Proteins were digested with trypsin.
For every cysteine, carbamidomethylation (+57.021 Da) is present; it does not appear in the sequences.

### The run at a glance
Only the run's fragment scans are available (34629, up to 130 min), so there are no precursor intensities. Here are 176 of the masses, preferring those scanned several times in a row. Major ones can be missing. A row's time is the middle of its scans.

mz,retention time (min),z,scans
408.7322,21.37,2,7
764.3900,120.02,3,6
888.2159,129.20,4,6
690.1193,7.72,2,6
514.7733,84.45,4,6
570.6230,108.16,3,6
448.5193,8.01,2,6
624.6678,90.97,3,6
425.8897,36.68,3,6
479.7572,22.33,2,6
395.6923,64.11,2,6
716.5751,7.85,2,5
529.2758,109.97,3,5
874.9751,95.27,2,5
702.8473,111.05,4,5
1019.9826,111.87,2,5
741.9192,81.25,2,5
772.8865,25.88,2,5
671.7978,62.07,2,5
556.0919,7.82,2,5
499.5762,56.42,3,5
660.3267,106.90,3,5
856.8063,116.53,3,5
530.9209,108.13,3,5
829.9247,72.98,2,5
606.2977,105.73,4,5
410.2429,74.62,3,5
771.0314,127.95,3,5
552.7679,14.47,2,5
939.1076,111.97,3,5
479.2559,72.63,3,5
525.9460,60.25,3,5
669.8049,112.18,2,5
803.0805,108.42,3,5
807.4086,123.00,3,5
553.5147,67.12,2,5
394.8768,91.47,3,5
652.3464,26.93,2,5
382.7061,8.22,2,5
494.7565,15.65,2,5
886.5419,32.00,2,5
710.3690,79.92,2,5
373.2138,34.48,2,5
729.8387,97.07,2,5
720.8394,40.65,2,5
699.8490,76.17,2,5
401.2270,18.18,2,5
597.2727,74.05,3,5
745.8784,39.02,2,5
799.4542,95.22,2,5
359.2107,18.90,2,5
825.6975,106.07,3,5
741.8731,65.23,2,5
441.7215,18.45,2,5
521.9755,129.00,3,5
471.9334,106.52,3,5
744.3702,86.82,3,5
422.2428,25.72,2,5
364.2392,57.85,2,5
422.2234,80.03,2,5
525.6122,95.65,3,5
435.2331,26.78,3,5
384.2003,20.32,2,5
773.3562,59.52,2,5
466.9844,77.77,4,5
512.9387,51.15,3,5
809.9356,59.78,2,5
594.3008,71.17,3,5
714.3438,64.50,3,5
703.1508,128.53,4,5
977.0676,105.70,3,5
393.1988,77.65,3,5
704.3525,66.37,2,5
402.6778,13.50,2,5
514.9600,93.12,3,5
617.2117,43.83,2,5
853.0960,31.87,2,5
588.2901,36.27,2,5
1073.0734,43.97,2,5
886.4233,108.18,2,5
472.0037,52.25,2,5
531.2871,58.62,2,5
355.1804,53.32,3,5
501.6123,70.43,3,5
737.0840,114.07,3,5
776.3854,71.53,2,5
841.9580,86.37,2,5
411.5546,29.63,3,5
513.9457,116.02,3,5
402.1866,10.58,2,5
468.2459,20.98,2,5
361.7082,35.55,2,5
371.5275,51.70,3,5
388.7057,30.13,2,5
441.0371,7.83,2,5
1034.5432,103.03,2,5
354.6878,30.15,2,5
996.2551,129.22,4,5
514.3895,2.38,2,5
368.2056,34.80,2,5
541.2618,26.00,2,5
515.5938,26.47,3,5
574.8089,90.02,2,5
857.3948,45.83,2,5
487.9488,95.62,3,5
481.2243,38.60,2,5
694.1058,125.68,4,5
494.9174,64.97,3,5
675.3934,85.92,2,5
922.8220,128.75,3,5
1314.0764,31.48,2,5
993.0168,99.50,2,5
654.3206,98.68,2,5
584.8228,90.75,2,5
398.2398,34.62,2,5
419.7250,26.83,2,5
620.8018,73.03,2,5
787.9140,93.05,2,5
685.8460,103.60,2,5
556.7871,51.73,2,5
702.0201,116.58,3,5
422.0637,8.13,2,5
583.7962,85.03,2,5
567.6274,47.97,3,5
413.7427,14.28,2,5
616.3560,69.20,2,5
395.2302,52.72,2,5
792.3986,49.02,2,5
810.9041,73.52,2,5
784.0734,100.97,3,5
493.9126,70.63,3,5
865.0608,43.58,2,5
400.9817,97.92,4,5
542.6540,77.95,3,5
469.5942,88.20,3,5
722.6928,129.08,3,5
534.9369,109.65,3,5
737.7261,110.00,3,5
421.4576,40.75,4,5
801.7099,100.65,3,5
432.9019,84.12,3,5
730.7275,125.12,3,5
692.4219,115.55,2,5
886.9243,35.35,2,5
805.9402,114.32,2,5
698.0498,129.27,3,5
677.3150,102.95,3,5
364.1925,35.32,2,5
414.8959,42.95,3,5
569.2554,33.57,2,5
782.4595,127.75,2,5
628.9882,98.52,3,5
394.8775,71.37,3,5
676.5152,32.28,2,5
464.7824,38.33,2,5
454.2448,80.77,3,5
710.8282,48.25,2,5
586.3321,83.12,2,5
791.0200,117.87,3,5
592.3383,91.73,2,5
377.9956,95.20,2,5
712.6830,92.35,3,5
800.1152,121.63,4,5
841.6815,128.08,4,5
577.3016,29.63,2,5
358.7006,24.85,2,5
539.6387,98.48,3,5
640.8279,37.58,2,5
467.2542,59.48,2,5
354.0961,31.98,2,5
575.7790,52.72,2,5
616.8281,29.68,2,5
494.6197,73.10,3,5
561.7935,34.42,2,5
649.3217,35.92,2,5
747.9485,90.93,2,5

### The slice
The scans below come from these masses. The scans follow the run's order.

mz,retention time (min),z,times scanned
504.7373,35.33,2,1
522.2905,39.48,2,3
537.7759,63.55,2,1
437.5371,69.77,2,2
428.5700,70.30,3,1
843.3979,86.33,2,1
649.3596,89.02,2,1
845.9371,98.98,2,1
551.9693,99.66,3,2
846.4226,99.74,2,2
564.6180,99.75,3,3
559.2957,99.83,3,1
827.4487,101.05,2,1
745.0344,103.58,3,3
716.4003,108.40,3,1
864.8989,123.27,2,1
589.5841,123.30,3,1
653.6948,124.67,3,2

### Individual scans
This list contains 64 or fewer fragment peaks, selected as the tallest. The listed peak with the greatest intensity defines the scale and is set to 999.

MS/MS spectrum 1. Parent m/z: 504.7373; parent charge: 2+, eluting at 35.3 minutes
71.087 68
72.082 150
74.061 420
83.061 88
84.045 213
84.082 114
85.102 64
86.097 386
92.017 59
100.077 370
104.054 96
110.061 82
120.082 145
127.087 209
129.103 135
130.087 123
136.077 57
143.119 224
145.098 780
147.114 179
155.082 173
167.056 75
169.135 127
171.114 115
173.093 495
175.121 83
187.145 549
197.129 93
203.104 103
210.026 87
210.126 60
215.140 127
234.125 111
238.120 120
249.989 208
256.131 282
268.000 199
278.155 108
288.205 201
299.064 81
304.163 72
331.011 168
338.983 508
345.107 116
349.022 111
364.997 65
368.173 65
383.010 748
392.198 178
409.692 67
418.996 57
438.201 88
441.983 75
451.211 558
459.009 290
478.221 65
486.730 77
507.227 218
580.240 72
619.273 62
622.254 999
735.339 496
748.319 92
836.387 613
Labelled peaks: y1 +K at 147.114, y2 +M at 278.155, y3 +N at 392.198, y4 +D at 507.227, y5 +D at 622.254, y6 +I at 735.339, y6(2+) at 368.173, y7 +T at 836.387, b2 +AT at 173.093, y1-H2O at 129.103, y1-NH3 at 130.087, y7-H2O(2+) at 409.692, b2-H2O at 155.082, b3-H2O at 256.131, a2 at 145.098, int DDN at 345.107, imm T at 74.061, imm K-NH3 at 84.082, imm L/I at 86.097, imm M at 104.054
Sequence: ATTIDDNMK (0.99)

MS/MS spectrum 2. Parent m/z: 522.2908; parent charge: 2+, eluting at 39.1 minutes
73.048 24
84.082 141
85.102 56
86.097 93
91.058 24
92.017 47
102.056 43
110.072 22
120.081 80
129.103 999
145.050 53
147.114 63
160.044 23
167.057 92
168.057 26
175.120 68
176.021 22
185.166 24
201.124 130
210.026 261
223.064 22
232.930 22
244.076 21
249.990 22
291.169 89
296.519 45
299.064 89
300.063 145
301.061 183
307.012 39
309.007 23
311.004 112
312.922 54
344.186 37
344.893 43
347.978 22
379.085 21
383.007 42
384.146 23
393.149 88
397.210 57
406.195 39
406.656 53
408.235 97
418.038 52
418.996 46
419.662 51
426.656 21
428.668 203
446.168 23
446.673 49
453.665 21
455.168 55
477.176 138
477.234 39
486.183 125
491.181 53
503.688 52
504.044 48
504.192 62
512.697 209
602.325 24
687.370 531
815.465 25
Labelled peaks: y1 +K at 147.114, y3 +SG at 291.169, y4 +D at 406.195, y5 +A at 477.234, y7 +PL at 687.370, y7(2+) at 344.186, y8 +K at 815.465, y8(2+) at 408.235, y1-H2O at 129.103, a2 at 201.124, int PLAD at 397.210, imm K-NH3 at 84.082, imm L/I at 86.097
Sequence: DLKPLADSGK (0.99)

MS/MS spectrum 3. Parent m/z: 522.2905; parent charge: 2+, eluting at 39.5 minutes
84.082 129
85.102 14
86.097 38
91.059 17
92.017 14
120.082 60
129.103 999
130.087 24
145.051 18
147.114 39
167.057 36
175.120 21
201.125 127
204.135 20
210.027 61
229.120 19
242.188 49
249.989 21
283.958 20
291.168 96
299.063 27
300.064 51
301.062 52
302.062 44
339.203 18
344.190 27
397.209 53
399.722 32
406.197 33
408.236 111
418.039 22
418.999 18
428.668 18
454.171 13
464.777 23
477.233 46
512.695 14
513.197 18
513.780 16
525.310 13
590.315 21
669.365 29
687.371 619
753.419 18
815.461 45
Same precursor as scan 2 and at about the same time. Shared peaks include scan 2's y1, y3, y4, y5, y7, y7(2+), y8 and y8(2+).
Labelled peaks: y1 +K at 147.114, y2 +G at 204.135, y3 +S at 291.168, y4 +D at 406.197, y5 +A at 477.233, y6 +L at 590.315, y7 +P at 687.371, y7(2+) at 344.190, y8 +K at 815.461, y8(2+) at 408.236, y9(2+) +L at 464.777, b2 +DL at 229.120, b7 at 753.419, y1-H2O at 129.103, y1-NH3 at 130.087, y7-H2O at 669.365, y8-NH3(2+) at 399.722, b3-H2O at 339.203, a2 at 201.125, precursor-NH3(2+) at 513.780, int LK at 242.188, int PLAD at 397.209, imm K-NH3 at 84.082, imm L/I at 86.097
Sequence: DLKPLADSGK (0.99)

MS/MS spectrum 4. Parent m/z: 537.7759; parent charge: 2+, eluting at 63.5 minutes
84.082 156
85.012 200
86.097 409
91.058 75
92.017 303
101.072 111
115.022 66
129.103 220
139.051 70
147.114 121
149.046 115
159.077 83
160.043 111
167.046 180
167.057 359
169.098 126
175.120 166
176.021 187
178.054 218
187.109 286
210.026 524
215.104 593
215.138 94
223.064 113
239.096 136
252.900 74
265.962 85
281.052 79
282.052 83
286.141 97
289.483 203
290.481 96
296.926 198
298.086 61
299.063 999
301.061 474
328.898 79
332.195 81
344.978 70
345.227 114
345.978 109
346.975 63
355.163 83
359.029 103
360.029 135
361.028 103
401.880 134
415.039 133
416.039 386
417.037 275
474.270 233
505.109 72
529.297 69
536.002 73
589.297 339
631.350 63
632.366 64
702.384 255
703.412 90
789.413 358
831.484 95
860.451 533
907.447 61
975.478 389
Labelled peaks: y1 +R at 175.120, y3 +GL at 345.227, y4 +E at 474.270, y5 +D at 589.297, y6 +I at 702.384, y7 +S at 789.413, y8 +A at 860.451, y9 +D at 975.478, b2 +VD at 215.104, b3 +A at 286.141, b4-H2O at 355.163, a2 at 187.109, imm L/I at 86.097
Sequence: VDASIDEGLR (0.99)

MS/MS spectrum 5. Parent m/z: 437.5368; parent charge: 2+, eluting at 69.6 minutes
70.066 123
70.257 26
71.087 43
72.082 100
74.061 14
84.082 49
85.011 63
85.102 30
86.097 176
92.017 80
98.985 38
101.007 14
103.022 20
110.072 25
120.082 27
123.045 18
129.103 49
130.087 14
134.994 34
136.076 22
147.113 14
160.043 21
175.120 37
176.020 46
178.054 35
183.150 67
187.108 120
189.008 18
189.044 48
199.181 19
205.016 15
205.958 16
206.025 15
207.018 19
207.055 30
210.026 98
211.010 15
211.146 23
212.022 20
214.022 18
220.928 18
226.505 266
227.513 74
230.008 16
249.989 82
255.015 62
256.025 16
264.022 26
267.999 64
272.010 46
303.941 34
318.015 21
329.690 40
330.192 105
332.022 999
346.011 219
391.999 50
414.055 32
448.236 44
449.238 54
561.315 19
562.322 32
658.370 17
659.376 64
Labelled peaks: none
Sequence: no confident match

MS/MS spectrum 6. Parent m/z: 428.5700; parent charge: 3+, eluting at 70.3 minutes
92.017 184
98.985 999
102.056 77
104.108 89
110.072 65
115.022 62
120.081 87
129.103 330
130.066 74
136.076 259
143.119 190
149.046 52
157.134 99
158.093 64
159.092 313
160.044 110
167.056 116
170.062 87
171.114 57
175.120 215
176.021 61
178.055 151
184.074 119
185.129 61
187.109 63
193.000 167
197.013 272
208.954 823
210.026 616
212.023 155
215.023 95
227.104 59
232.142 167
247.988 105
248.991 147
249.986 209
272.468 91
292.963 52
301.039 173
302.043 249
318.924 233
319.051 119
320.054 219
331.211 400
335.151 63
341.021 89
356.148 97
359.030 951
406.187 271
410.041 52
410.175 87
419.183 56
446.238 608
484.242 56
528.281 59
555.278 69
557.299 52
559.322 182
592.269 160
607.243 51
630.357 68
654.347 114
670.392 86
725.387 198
Labelled peaks: y1 +R at 175.120, y2 +G at 232.142, y3 +V at 331.211, y4 +D at 446.238, y5 +L at 559.322, y6 +A at 630.357, y10(2+) at 557.299, b2 +GL at 171.114, b6 at 654.347, b7 +A at 725.387, y1-NH3 at 158.093, a2 at 143.119, int PEE at 356.148, int KPEE at 484.242, imm E at 102.056
Sequence: GLKPEEALDVGR (0.99)

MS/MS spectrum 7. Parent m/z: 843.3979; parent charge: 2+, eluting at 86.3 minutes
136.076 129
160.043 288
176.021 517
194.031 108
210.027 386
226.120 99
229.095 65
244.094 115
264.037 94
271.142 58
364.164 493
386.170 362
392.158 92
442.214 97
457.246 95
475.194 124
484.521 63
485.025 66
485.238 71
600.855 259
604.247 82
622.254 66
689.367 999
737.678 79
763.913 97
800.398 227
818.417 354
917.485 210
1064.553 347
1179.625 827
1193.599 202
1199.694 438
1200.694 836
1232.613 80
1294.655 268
Labelled peaks: y7 at 689.367, y8 +E at 818.417, y9 +V at 917.485, y10 +F at 1064.553, y11 +E at 1193.599, y12 +T at 1294.655, b4 at 229.095, b5 +Y at 392.158, b7 +TE at 622.254, y8-H2O at 800.398, b6-H2O at 475.194, b7-H2O at 604.247, a5 at 364.164, int PGGMV at 442.214, imm Y at 136.076
Sequence: GGGGYTEFVEPGGMVTK (0.90)

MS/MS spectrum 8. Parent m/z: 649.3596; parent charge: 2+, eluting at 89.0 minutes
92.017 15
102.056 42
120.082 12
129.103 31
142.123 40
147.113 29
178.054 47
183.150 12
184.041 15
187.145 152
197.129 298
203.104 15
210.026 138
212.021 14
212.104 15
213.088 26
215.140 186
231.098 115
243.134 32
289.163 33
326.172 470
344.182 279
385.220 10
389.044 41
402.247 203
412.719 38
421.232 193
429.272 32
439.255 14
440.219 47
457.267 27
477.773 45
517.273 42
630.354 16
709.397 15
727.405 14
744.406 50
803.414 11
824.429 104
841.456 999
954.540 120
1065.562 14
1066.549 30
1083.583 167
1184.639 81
Labelled peaks: y2 +RN at 289.163, y3 +I at 402.247, y4 +D at 517.273, y5 +L at 630.354, y6 +N at 744.406, y7 +P at 841.456, y7(2+) at 421.232, y8 +L at 954.540, y8(2+) at 477.773, y9 +E at 1083.583, y10 +T at 1184.639, b2 +IT at 215.140, b3 +E at 344.182, b4 +L at 457.267, y3-NH3 at 385.220, y7-NH3 at 824.429, y7-NH3(2+) at 412.719, y9-NH3 at 1066.549, b2-H2O at 197.129, b3-H2O at 326.172, b4-H2O at 439.255, a2 at 187.145, a4 at 429.272, int TE-CO at 203.104, int PN at 212.104, int TE-H2O at 213.088, int TE at 231.098, int EL at 243.134, int PNLD at 440.219, int PNLDIR at 709.397, imm E at 102.056
Sequence: ITELPNLDIRN (0.99)

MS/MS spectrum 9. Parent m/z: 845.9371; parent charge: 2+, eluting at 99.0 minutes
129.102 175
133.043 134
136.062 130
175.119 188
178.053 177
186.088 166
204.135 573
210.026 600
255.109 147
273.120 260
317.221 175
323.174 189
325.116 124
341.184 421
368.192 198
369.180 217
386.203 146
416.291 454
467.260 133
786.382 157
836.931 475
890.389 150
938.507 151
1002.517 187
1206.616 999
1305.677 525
Labelled peaks: y2 +GK at 204.135, y3 +I at 317.221, y4 +V at 416.291, y10 at 1002.517, y12 +GF at 1206.616, y13 +V at 1305.677, b2 +QG at 186.088, b3 +S at 273.120, b4 +I at 386.203, y1-H2O at 129.102, b3-H2O at 255.109, b4-H2O at 368.192, b4-NH3 at 369.180, b5-H2O at 467.260, b8-H2O at 786.382, precursor-H2O(2+) at 836.931
Sequence: QGSIVGFDEGEGVVIGK (0.99)

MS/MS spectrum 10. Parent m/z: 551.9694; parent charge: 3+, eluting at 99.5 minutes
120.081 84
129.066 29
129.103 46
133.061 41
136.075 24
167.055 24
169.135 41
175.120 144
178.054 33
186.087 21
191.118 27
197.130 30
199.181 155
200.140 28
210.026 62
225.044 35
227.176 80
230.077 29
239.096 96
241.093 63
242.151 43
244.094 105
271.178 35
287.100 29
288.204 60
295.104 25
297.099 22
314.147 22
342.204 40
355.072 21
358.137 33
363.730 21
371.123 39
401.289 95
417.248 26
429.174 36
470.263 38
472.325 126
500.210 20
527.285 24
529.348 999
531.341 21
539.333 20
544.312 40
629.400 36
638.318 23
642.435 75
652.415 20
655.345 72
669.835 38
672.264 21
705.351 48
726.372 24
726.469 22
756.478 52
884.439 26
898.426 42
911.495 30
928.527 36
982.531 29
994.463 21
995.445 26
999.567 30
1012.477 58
Labelled peaks: y1 +R at 175.120, y2 +I at 288.204, y3 +L at 401.289, y4 +A at 472.325, y5 +G at 529.348, y6 +I at 642.435, y7 +N at 756.478, y9 +GD at 928.527, y10 +A at 999.567, b2 +LL at 227.176, b3 +D at 342.204, b4 +Q at 470.263, b5 +G at 527.285, b6 +Q at 655.345, b9 +AGD at 898.426, b10 +N at 1012.477, y2-NH3 at 271.178, y9-NH3 at 911.495, y10-NH3 at 982.531, b6-NH3 at 638.318, b10-H2O at 994.463, b10-NH3 at 995.445, a2 at 199.181, int AG at 129.066, int QG at 186.087, int DN at 230.077, int IGA at 242.151, int DQ at 244.094, int GDN at 287.100, int QGQ at 314.147, int AGDN at 358.137, int DQGQ at 429.174
Sequence: LLDQGQAGDNIGALIR (0.75); else LLDQGQAGDNIGALLR (0.20)
Mass alone cannot separate the I and L versions.

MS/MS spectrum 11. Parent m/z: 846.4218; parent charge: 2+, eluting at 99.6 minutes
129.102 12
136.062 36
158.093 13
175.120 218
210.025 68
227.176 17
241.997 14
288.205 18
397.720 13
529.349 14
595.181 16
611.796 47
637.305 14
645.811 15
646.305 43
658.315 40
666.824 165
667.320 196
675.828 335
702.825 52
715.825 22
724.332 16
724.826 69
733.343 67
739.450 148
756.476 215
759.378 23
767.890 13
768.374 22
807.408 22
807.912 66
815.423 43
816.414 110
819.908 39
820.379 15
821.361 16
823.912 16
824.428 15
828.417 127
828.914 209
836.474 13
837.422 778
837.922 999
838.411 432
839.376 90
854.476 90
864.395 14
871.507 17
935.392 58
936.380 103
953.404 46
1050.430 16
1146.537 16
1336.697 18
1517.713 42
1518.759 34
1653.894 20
Labelled peaks: none
Sequence: unidentified

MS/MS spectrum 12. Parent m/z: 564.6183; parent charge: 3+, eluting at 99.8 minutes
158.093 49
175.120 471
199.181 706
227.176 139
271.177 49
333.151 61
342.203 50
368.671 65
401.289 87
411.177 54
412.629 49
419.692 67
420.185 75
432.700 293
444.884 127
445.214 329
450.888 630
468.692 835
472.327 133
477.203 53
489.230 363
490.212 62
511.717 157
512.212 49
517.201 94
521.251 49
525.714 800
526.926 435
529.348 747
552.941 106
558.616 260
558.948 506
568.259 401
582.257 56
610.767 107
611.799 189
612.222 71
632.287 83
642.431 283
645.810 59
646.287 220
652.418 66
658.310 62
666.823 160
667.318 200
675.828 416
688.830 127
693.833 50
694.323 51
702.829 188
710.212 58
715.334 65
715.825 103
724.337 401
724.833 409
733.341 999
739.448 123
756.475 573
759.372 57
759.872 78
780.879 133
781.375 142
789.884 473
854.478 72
Labelled peaks: y1 +R at 175.120, y3 +LI at 401.289, y4 +A at 472.327, y5 +G at 529.348, y6 +I at 642.431, y7 +N at 756.475, y12(2+) at 611.799, y13(2+) +Q at 675.828, y13(3+) at 450.888, y14(2+) +D at 733.341, y14(3+) at 489.230, y15(2+) +L at 789.884, y15(3+) at 526.926, b2 +LL at 227.176, b3 +D at 342.203, y1-NH3 at 158.093, y2-NH3 at 271.177, y7-NH3 at 739.448, y13-H2O(2+) at 666.823, y13-NH3(2+) at 667.318, y14-H2O(2+) at 724.337, y14-NH3(2+) at 724.833, y15-H2O(2+) at 780.879, y15-NH3(2+) at 781.375, a2 at 199.181, precursor-H2O(3+) at 558.616, precursor-NH3(3+) at 558.948
Sequence: LLDQGQAGDNIGALIR, carrying a calcium ion in place of two protons (+37.947 Da) at an undetermined site (0.75); else LLDQGQAGDNIGALLR with a calcium ion in place of two protons (+37.947 Da); the site is not settled (0.15)
Mass alone cannot separate the I and L versions.

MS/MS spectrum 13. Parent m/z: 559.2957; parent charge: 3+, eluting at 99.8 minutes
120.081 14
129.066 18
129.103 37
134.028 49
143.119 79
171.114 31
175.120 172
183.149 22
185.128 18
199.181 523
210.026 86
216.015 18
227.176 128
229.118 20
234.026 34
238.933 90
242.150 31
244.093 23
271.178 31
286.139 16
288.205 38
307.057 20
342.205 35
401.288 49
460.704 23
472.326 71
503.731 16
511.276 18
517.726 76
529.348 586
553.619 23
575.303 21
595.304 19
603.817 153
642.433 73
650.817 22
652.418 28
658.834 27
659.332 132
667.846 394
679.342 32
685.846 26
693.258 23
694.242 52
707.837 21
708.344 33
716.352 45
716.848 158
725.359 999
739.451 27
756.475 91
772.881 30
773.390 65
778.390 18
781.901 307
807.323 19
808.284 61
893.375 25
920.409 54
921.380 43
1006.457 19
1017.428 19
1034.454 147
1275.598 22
Labelled peaks: y1 +R at 175.120, y2 +I at 288.205, y3 +L at 401.288, y4 +A at 472.326, y5 +G at 529.348, y6 +I at 642.433, y7 +N at 756.475, y10(2+) +AGD[+21.9819] at 511.276, y11(2+) +Q at 575.303, y12(2+) +G at 603.817, y13(2+) +Q at 667.846, y14(2+) +D at 725.359, y15(2+) +L at 781.901, b2 +LL at 227.176, b3 +D at 342.205, b9 at 920.409, b10 +N at 1034.454, b13 +IGA at 1275.598, y2-NH3 at 271.178, y7-NH3 at 739.451, y12-NH3(2+) at 595.304, y13-H2O(2+) at 658.834, y13-NH3(2+) at 659.332, y14-H2O(2+) at 716.352, y14-NH3(2+) at 716.848, y15-NH3(2+) at 773.390, b10-NH3 at 1017.428, a2 at 199.181, a10 at 1006.457, precursor-NH3(3+) at 553.619, int AG at 129.066, int IG-CO at 143.119, int IG at 171.114, int AL at 185.128, int LD at 229.118, int IGA at 242.150, int DQ at 244.093
Sequence: LLDQGQAGDNIGALIR + a sodium ion in place of a proton (+21.982 Da) (site open) (0.75); else LLDQGQAGDNIGALLR + a sodium ion in place of a proton (+21.982 Da) (site open) (0.15)
Mass alone cannot separate the I and L versions.

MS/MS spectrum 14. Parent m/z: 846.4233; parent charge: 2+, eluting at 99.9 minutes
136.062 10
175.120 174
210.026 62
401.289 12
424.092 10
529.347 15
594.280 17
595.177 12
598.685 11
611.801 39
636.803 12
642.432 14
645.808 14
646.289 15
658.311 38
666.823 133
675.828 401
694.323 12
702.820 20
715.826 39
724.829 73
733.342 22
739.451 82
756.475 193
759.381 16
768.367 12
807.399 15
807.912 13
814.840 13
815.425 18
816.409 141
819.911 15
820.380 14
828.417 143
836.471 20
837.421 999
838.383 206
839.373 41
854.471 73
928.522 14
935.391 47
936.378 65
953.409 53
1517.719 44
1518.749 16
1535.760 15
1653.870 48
Labelled peaks: none
Sequence: unassigned

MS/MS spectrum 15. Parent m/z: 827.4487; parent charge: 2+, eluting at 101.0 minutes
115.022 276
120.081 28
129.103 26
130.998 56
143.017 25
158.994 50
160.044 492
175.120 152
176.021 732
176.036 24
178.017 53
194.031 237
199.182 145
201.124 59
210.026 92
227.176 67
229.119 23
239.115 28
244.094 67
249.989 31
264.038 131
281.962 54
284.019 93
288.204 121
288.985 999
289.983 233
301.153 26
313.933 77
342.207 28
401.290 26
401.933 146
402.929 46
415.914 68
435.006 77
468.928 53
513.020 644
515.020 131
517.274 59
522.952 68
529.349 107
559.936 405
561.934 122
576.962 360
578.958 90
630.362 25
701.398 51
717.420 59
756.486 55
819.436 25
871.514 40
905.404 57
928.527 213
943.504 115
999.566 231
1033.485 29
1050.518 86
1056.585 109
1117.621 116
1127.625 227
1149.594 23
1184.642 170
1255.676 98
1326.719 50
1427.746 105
Labelled peaks: y1 +R at 175.120, y2 +I at 288.204, y3 +L at 401.290, y5 +GA at 529.349, y7 +NI at 756.486, y8 +D at 871.514, y9 +G at 928.527, y10 +A at 999.566, y11 +Q at 1127.625, y12 +G at 1184.642, y14 +DQ at 1427.746, b2 +LL at 227.176, b3 +D at 342.207, a2 at 199.182
Sequence: LLDQGQAGDNIGALIR (0.75); else LLDQGQAGDNIGALLR (0.20)
Mass alone cannot separate the I and L versions.
Further peaks fit a co-eluting peptide: AGVTAQALNQAINDIR (2+, m/z 827.95): y4 at 517.274, y5 at 630.362, y6 at 701.398, y8 at 943.504, y9 at 1056.585, y12 at 1326.719

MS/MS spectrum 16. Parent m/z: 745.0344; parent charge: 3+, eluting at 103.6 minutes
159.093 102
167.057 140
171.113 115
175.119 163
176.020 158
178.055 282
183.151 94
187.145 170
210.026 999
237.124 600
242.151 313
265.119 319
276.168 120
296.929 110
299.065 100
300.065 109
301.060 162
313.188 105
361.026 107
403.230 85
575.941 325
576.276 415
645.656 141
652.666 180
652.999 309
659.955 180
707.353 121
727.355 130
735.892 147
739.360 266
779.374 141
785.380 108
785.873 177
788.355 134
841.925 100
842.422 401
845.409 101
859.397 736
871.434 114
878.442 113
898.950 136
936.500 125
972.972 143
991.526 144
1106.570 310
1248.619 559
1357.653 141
Labelled peaks: y1 +R at 175.119, y2 +T at 276.168, y7 at 788.355, y8 +A at 859.397, y12 at 1357.653, y15(2+) +PTK at 842.422, b2 +TY at 265.119, a2 at 237.124, precursor-NH3(3+) at 739.360, int QAI at 313.188, imm W at 159.093
Sequence: TYLGDPTKWQAIADANPDTR (0.90)

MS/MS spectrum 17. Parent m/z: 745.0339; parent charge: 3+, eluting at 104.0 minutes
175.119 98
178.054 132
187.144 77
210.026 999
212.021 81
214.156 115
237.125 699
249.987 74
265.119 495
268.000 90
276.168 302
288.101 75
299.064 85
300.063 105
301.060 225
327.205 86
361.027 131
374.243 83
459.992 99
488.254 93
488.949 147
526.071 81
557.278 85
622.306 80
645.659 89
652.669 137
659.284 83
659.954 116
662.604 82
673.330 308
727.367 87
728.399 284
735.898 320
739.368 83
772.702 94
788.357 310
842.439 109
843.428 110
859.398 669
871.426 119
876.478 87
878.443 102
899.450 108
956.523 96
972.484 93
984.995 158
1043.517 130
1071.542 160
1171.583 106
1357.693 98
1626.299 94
Same precursor as scan 16 and at about the same time. Recurring here: that scan's b2, y1, y2, y7, y8 and y15(2+).
Labelled peaks: y1 +R at 175.119, y2 +T at 276.168, y4 +PD at 488.254, y6 +AN at 673.330, y7 +D at 788.357, y8 +A at 859.398, y9 +I at 972.484, y10 +A at 1043.517, y11 +Q at 1171.583, y15(2+) at 842.439, y18(2+) +LGD at 984.995, b2 +TY at 265.119, b11-H2O(2+) at 622.306, b12-NH3 at 1357.693, a2 at 237.125, precursor-NH3(3+) at 739.368, int PTK at 327.205
Sequence: TYLGDPTKWQAIADANPDTR (0.99)

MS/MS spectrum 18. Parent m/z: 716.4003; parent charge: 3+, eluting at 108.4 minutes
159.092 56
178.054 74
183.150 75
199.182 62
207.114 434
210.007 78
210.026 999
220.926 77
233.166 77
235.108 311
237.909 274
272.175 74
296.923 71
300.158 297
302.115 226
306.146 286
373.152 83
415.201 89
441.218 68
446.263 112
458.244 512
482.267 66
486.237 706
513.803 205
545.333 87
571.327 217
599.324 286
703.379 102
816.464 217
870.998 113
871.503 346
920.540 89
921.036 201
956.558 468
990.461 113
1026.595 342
Labelled peaks: none
Sequence: no peptide assigned

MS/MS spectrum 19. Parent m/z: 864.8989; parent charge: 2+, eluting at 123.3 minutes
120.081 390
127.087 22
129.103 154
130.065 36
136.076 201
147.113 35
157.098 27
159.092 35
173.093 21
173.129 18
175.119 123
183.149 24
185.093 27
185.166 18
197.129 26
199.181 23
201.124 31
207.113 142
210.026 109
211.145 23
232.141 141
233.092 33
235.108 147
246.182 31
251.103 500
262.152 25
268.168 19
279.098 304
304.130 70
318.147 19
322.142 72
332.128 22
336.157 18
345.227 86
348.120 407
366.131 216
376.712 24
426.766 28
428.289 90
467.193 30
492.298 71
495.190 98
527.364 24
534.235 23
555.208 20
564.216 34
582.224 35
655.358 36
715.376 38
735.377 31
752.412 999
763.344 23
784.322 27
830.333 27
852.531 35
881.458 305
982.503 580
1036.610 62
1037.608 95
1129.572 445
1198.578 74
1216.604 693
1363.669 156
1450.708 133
Labelled peaks: y1 +R at 175.119, y2 +G at 232.141, y3 +L at 345.227, y4 +F at 492.298, y5 +Y at 655.358, y6 +P at 752.412, y7 +E at 881.458, y8 +T at 982.503, y9 +F at 1129.572, y10 +S at 1216.604, y11 +F at 1363.669, y12 +S at 1450.708, b2 +DY at 279.098, b3 +S at 366.131, b3-H2O at 348.120, b4-H2O at 495.190, b5-H2O at 582.224, b7-H2O at 830.333, a2 at 251.103, int SF-CO at 207.113, int SF at 235.108, int SFS-H2O at 304.130, int SFT-H2O at 318.147, int SFS at 322.142, int SFT at 336.157, imm F at 120.081, imm Y at 136.076
Sequence: DYSFSFTEPYFLGR (0.99)

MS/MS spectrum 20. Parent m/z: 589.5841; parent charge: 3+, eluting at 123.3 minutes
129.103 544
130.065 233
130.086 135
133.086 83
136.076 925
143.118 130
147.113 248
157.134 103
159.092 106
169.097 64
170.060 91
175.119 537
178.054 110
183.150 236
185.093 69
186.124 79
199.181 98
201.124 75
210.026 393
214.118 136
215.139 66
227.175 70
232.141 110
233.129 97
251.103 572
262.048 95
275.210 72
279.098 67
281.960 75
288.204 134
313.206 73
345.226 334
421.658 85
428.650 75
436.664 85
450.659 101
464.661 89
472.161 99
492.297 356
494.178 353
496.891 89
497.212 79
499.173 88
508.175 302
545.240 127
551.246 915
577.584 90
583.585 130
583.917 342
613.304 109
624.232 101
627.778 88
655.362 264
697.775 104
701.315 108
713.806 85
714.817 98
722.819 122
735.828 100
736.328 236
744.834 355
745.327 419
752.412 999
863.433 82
Against scan 19, the neutral mass is about 37.95 Da heavier. Recurring here: scan 19's b2, y1, y2, y3, y4, y5 and y6.
Labelled peaks: y1 +R at 175.119, y2 +G at 232.141, y3 +L at 345.226, y4 +F at 492.297, y5 +Y at 655.362, y6 +P at 752.412, y10(2+) at 627.778, y11(2+) +F at 701.315, y12(2+) +S at 744.834, y12(3+) at 496.891, y13(3+) +Y at 551.246, b2 +DY at 279.098, y12-H2O(2+) at 735.828, y12-NH3(2+) at 736.328, a2 at 251.103, precursor-H2O(3+) at 583.585, precursor-NH3(3+) at 583.917, imm Y at 136.076
Sequence: DYSFSFTEPYFLGR plus a calcium ion in place of two protons (+37.947 Da), site not determined (0.90)

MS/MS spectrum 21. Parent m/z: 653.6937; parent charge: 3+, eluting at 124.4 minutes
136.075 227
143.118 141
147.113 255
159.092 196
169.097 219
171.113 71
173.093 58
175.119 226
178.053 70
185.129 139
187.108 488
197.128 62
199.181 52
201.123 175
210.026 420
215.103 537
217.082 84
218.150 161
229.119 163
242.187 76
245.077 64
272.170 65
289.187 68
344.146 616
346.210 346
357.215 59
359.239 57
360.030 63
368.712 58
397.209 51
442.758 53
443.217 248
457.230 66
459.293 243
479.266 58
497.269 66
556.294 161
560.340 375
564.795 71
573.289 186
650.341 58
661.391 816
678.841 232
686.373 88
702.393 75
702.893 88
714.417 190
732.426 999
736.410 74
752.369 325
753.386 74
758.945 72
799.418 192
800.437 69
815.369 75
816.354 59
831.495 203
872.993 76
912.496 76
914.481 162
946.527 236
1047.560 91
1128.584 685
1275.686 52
Labelled peaks: y1 +K at 147.113, y2 +A at 218.150, y3 +A at 289.187, y4 +G at 346.210, y5 +L at 459.293, y6 +T at 560.340, y7 +T at 661.391, y8 +A at 732.426, y9 +V at 831.495, y10 +D at 946.527, y11 +T at 1047.560, y13 +DL at 1275.686, y14(2+) +K at 702.393, y15(2+) +L at 758.945, y17(2+) +EV at 872.993, b2 +VD at 215.103, b3 +E at 344.146, b4 +V at 443.217, b5 +L at 556.294, b7 +KD at 799.418, b8 +L at 912.496, b10 +TD at 1128.584, b10(2+) at 564.795, y2-NH3 at 201.123, y8-H2O at 714.417, a2 at 187.108, int VA-CO at 143.118, int VA at 171.113, int AT at 173.093, int TD at 217.082, int EV at 229.119, int LK at 242.187, int DE at 245.077, int LKD at 357.215, int DEVL at 457.230, y14(2+) iso1 at 702.893
Sequence: VDEVLKDLTDVATTLGAAK (0.99)

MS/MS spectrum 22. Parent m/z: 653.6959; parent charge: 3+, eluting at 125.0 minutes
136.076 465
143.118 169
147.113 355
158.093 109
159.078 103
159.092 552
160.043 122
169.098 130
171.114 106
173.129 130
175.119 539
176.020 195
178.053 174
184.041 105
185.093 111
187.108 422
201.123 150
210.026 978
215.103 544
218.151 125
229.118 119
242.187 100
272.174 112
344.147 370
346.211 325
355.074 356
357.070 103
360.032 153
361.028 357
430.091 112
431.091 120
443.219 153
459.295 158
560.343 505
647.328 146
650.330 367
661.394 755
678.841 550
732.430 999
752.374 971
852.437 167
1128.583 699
The same precursor as scan 21. The peaks in common include that scan's b10, y1, y2, y4, y5, y6, y7 and y8.
Labelled peaks: y1 +K at 147.113, y2 +A at 218.151, y4 +GA at 346.211, y5 +L at 459.295, y6 +T at 560.343, y7 +T at 661.394, y8 +A at 732.430, b2 +VD at 215.103, b3 +E at 344.147, b4 +V at 443.219, b10 at 1128.583, y2-NH3 at 201.123, a2 at 187.108, int VA-CO at 143.118, int VA at 171.114, int EV at 229.118, int LK at 242.187
Sequence: VDEVLKDLTDVATTLGAAK (0.99)

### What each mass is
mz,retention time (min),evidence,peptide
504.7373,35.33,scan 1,ATTIDDNMK
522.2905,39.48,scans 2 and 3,DLKPLADSGK
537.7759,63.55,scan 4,VDASIDEGLR
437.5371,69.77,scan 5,no label
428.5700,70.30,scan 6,GLKPEEALDVGR
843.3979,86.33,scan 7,GGGGYTEFVEPGGMVTK
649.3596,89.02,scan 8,ITELPNLDIRN
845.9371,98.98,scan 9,QGSIVGFDEGEGVVIGK
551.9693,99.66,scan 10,LLDQGQAGDNIGALIR (I or L uncertain)
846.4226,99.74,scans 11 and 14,no label
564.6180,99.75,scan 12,LLDQGQAGDNIGALIR with a calcium ion in place of two protons (+37.947 Da) (unlocalised) (I or L uncertain)
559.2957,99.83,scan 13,LLDQGQAGDNIGALIR with a sodium ion in place of a proton (+21.982 Da) (unlocalised) (I or L uncertain)
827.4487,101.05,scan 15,LLDQGQAGDNIGALIR (I or L uncertain)
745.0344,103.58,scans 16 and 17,TYLGDPTKWQAIADANPDTR
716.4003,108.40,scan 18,no label
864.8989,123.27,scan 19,DYSFSFTEPYFLGR
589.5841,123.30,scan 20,"DYSFSFTEPYFLGR, carrying a calcium ion in place of two protons (+37.947 Da) at an undetermined site"
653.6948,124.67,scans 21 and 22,VDEVLKDLTDVATTLGAAK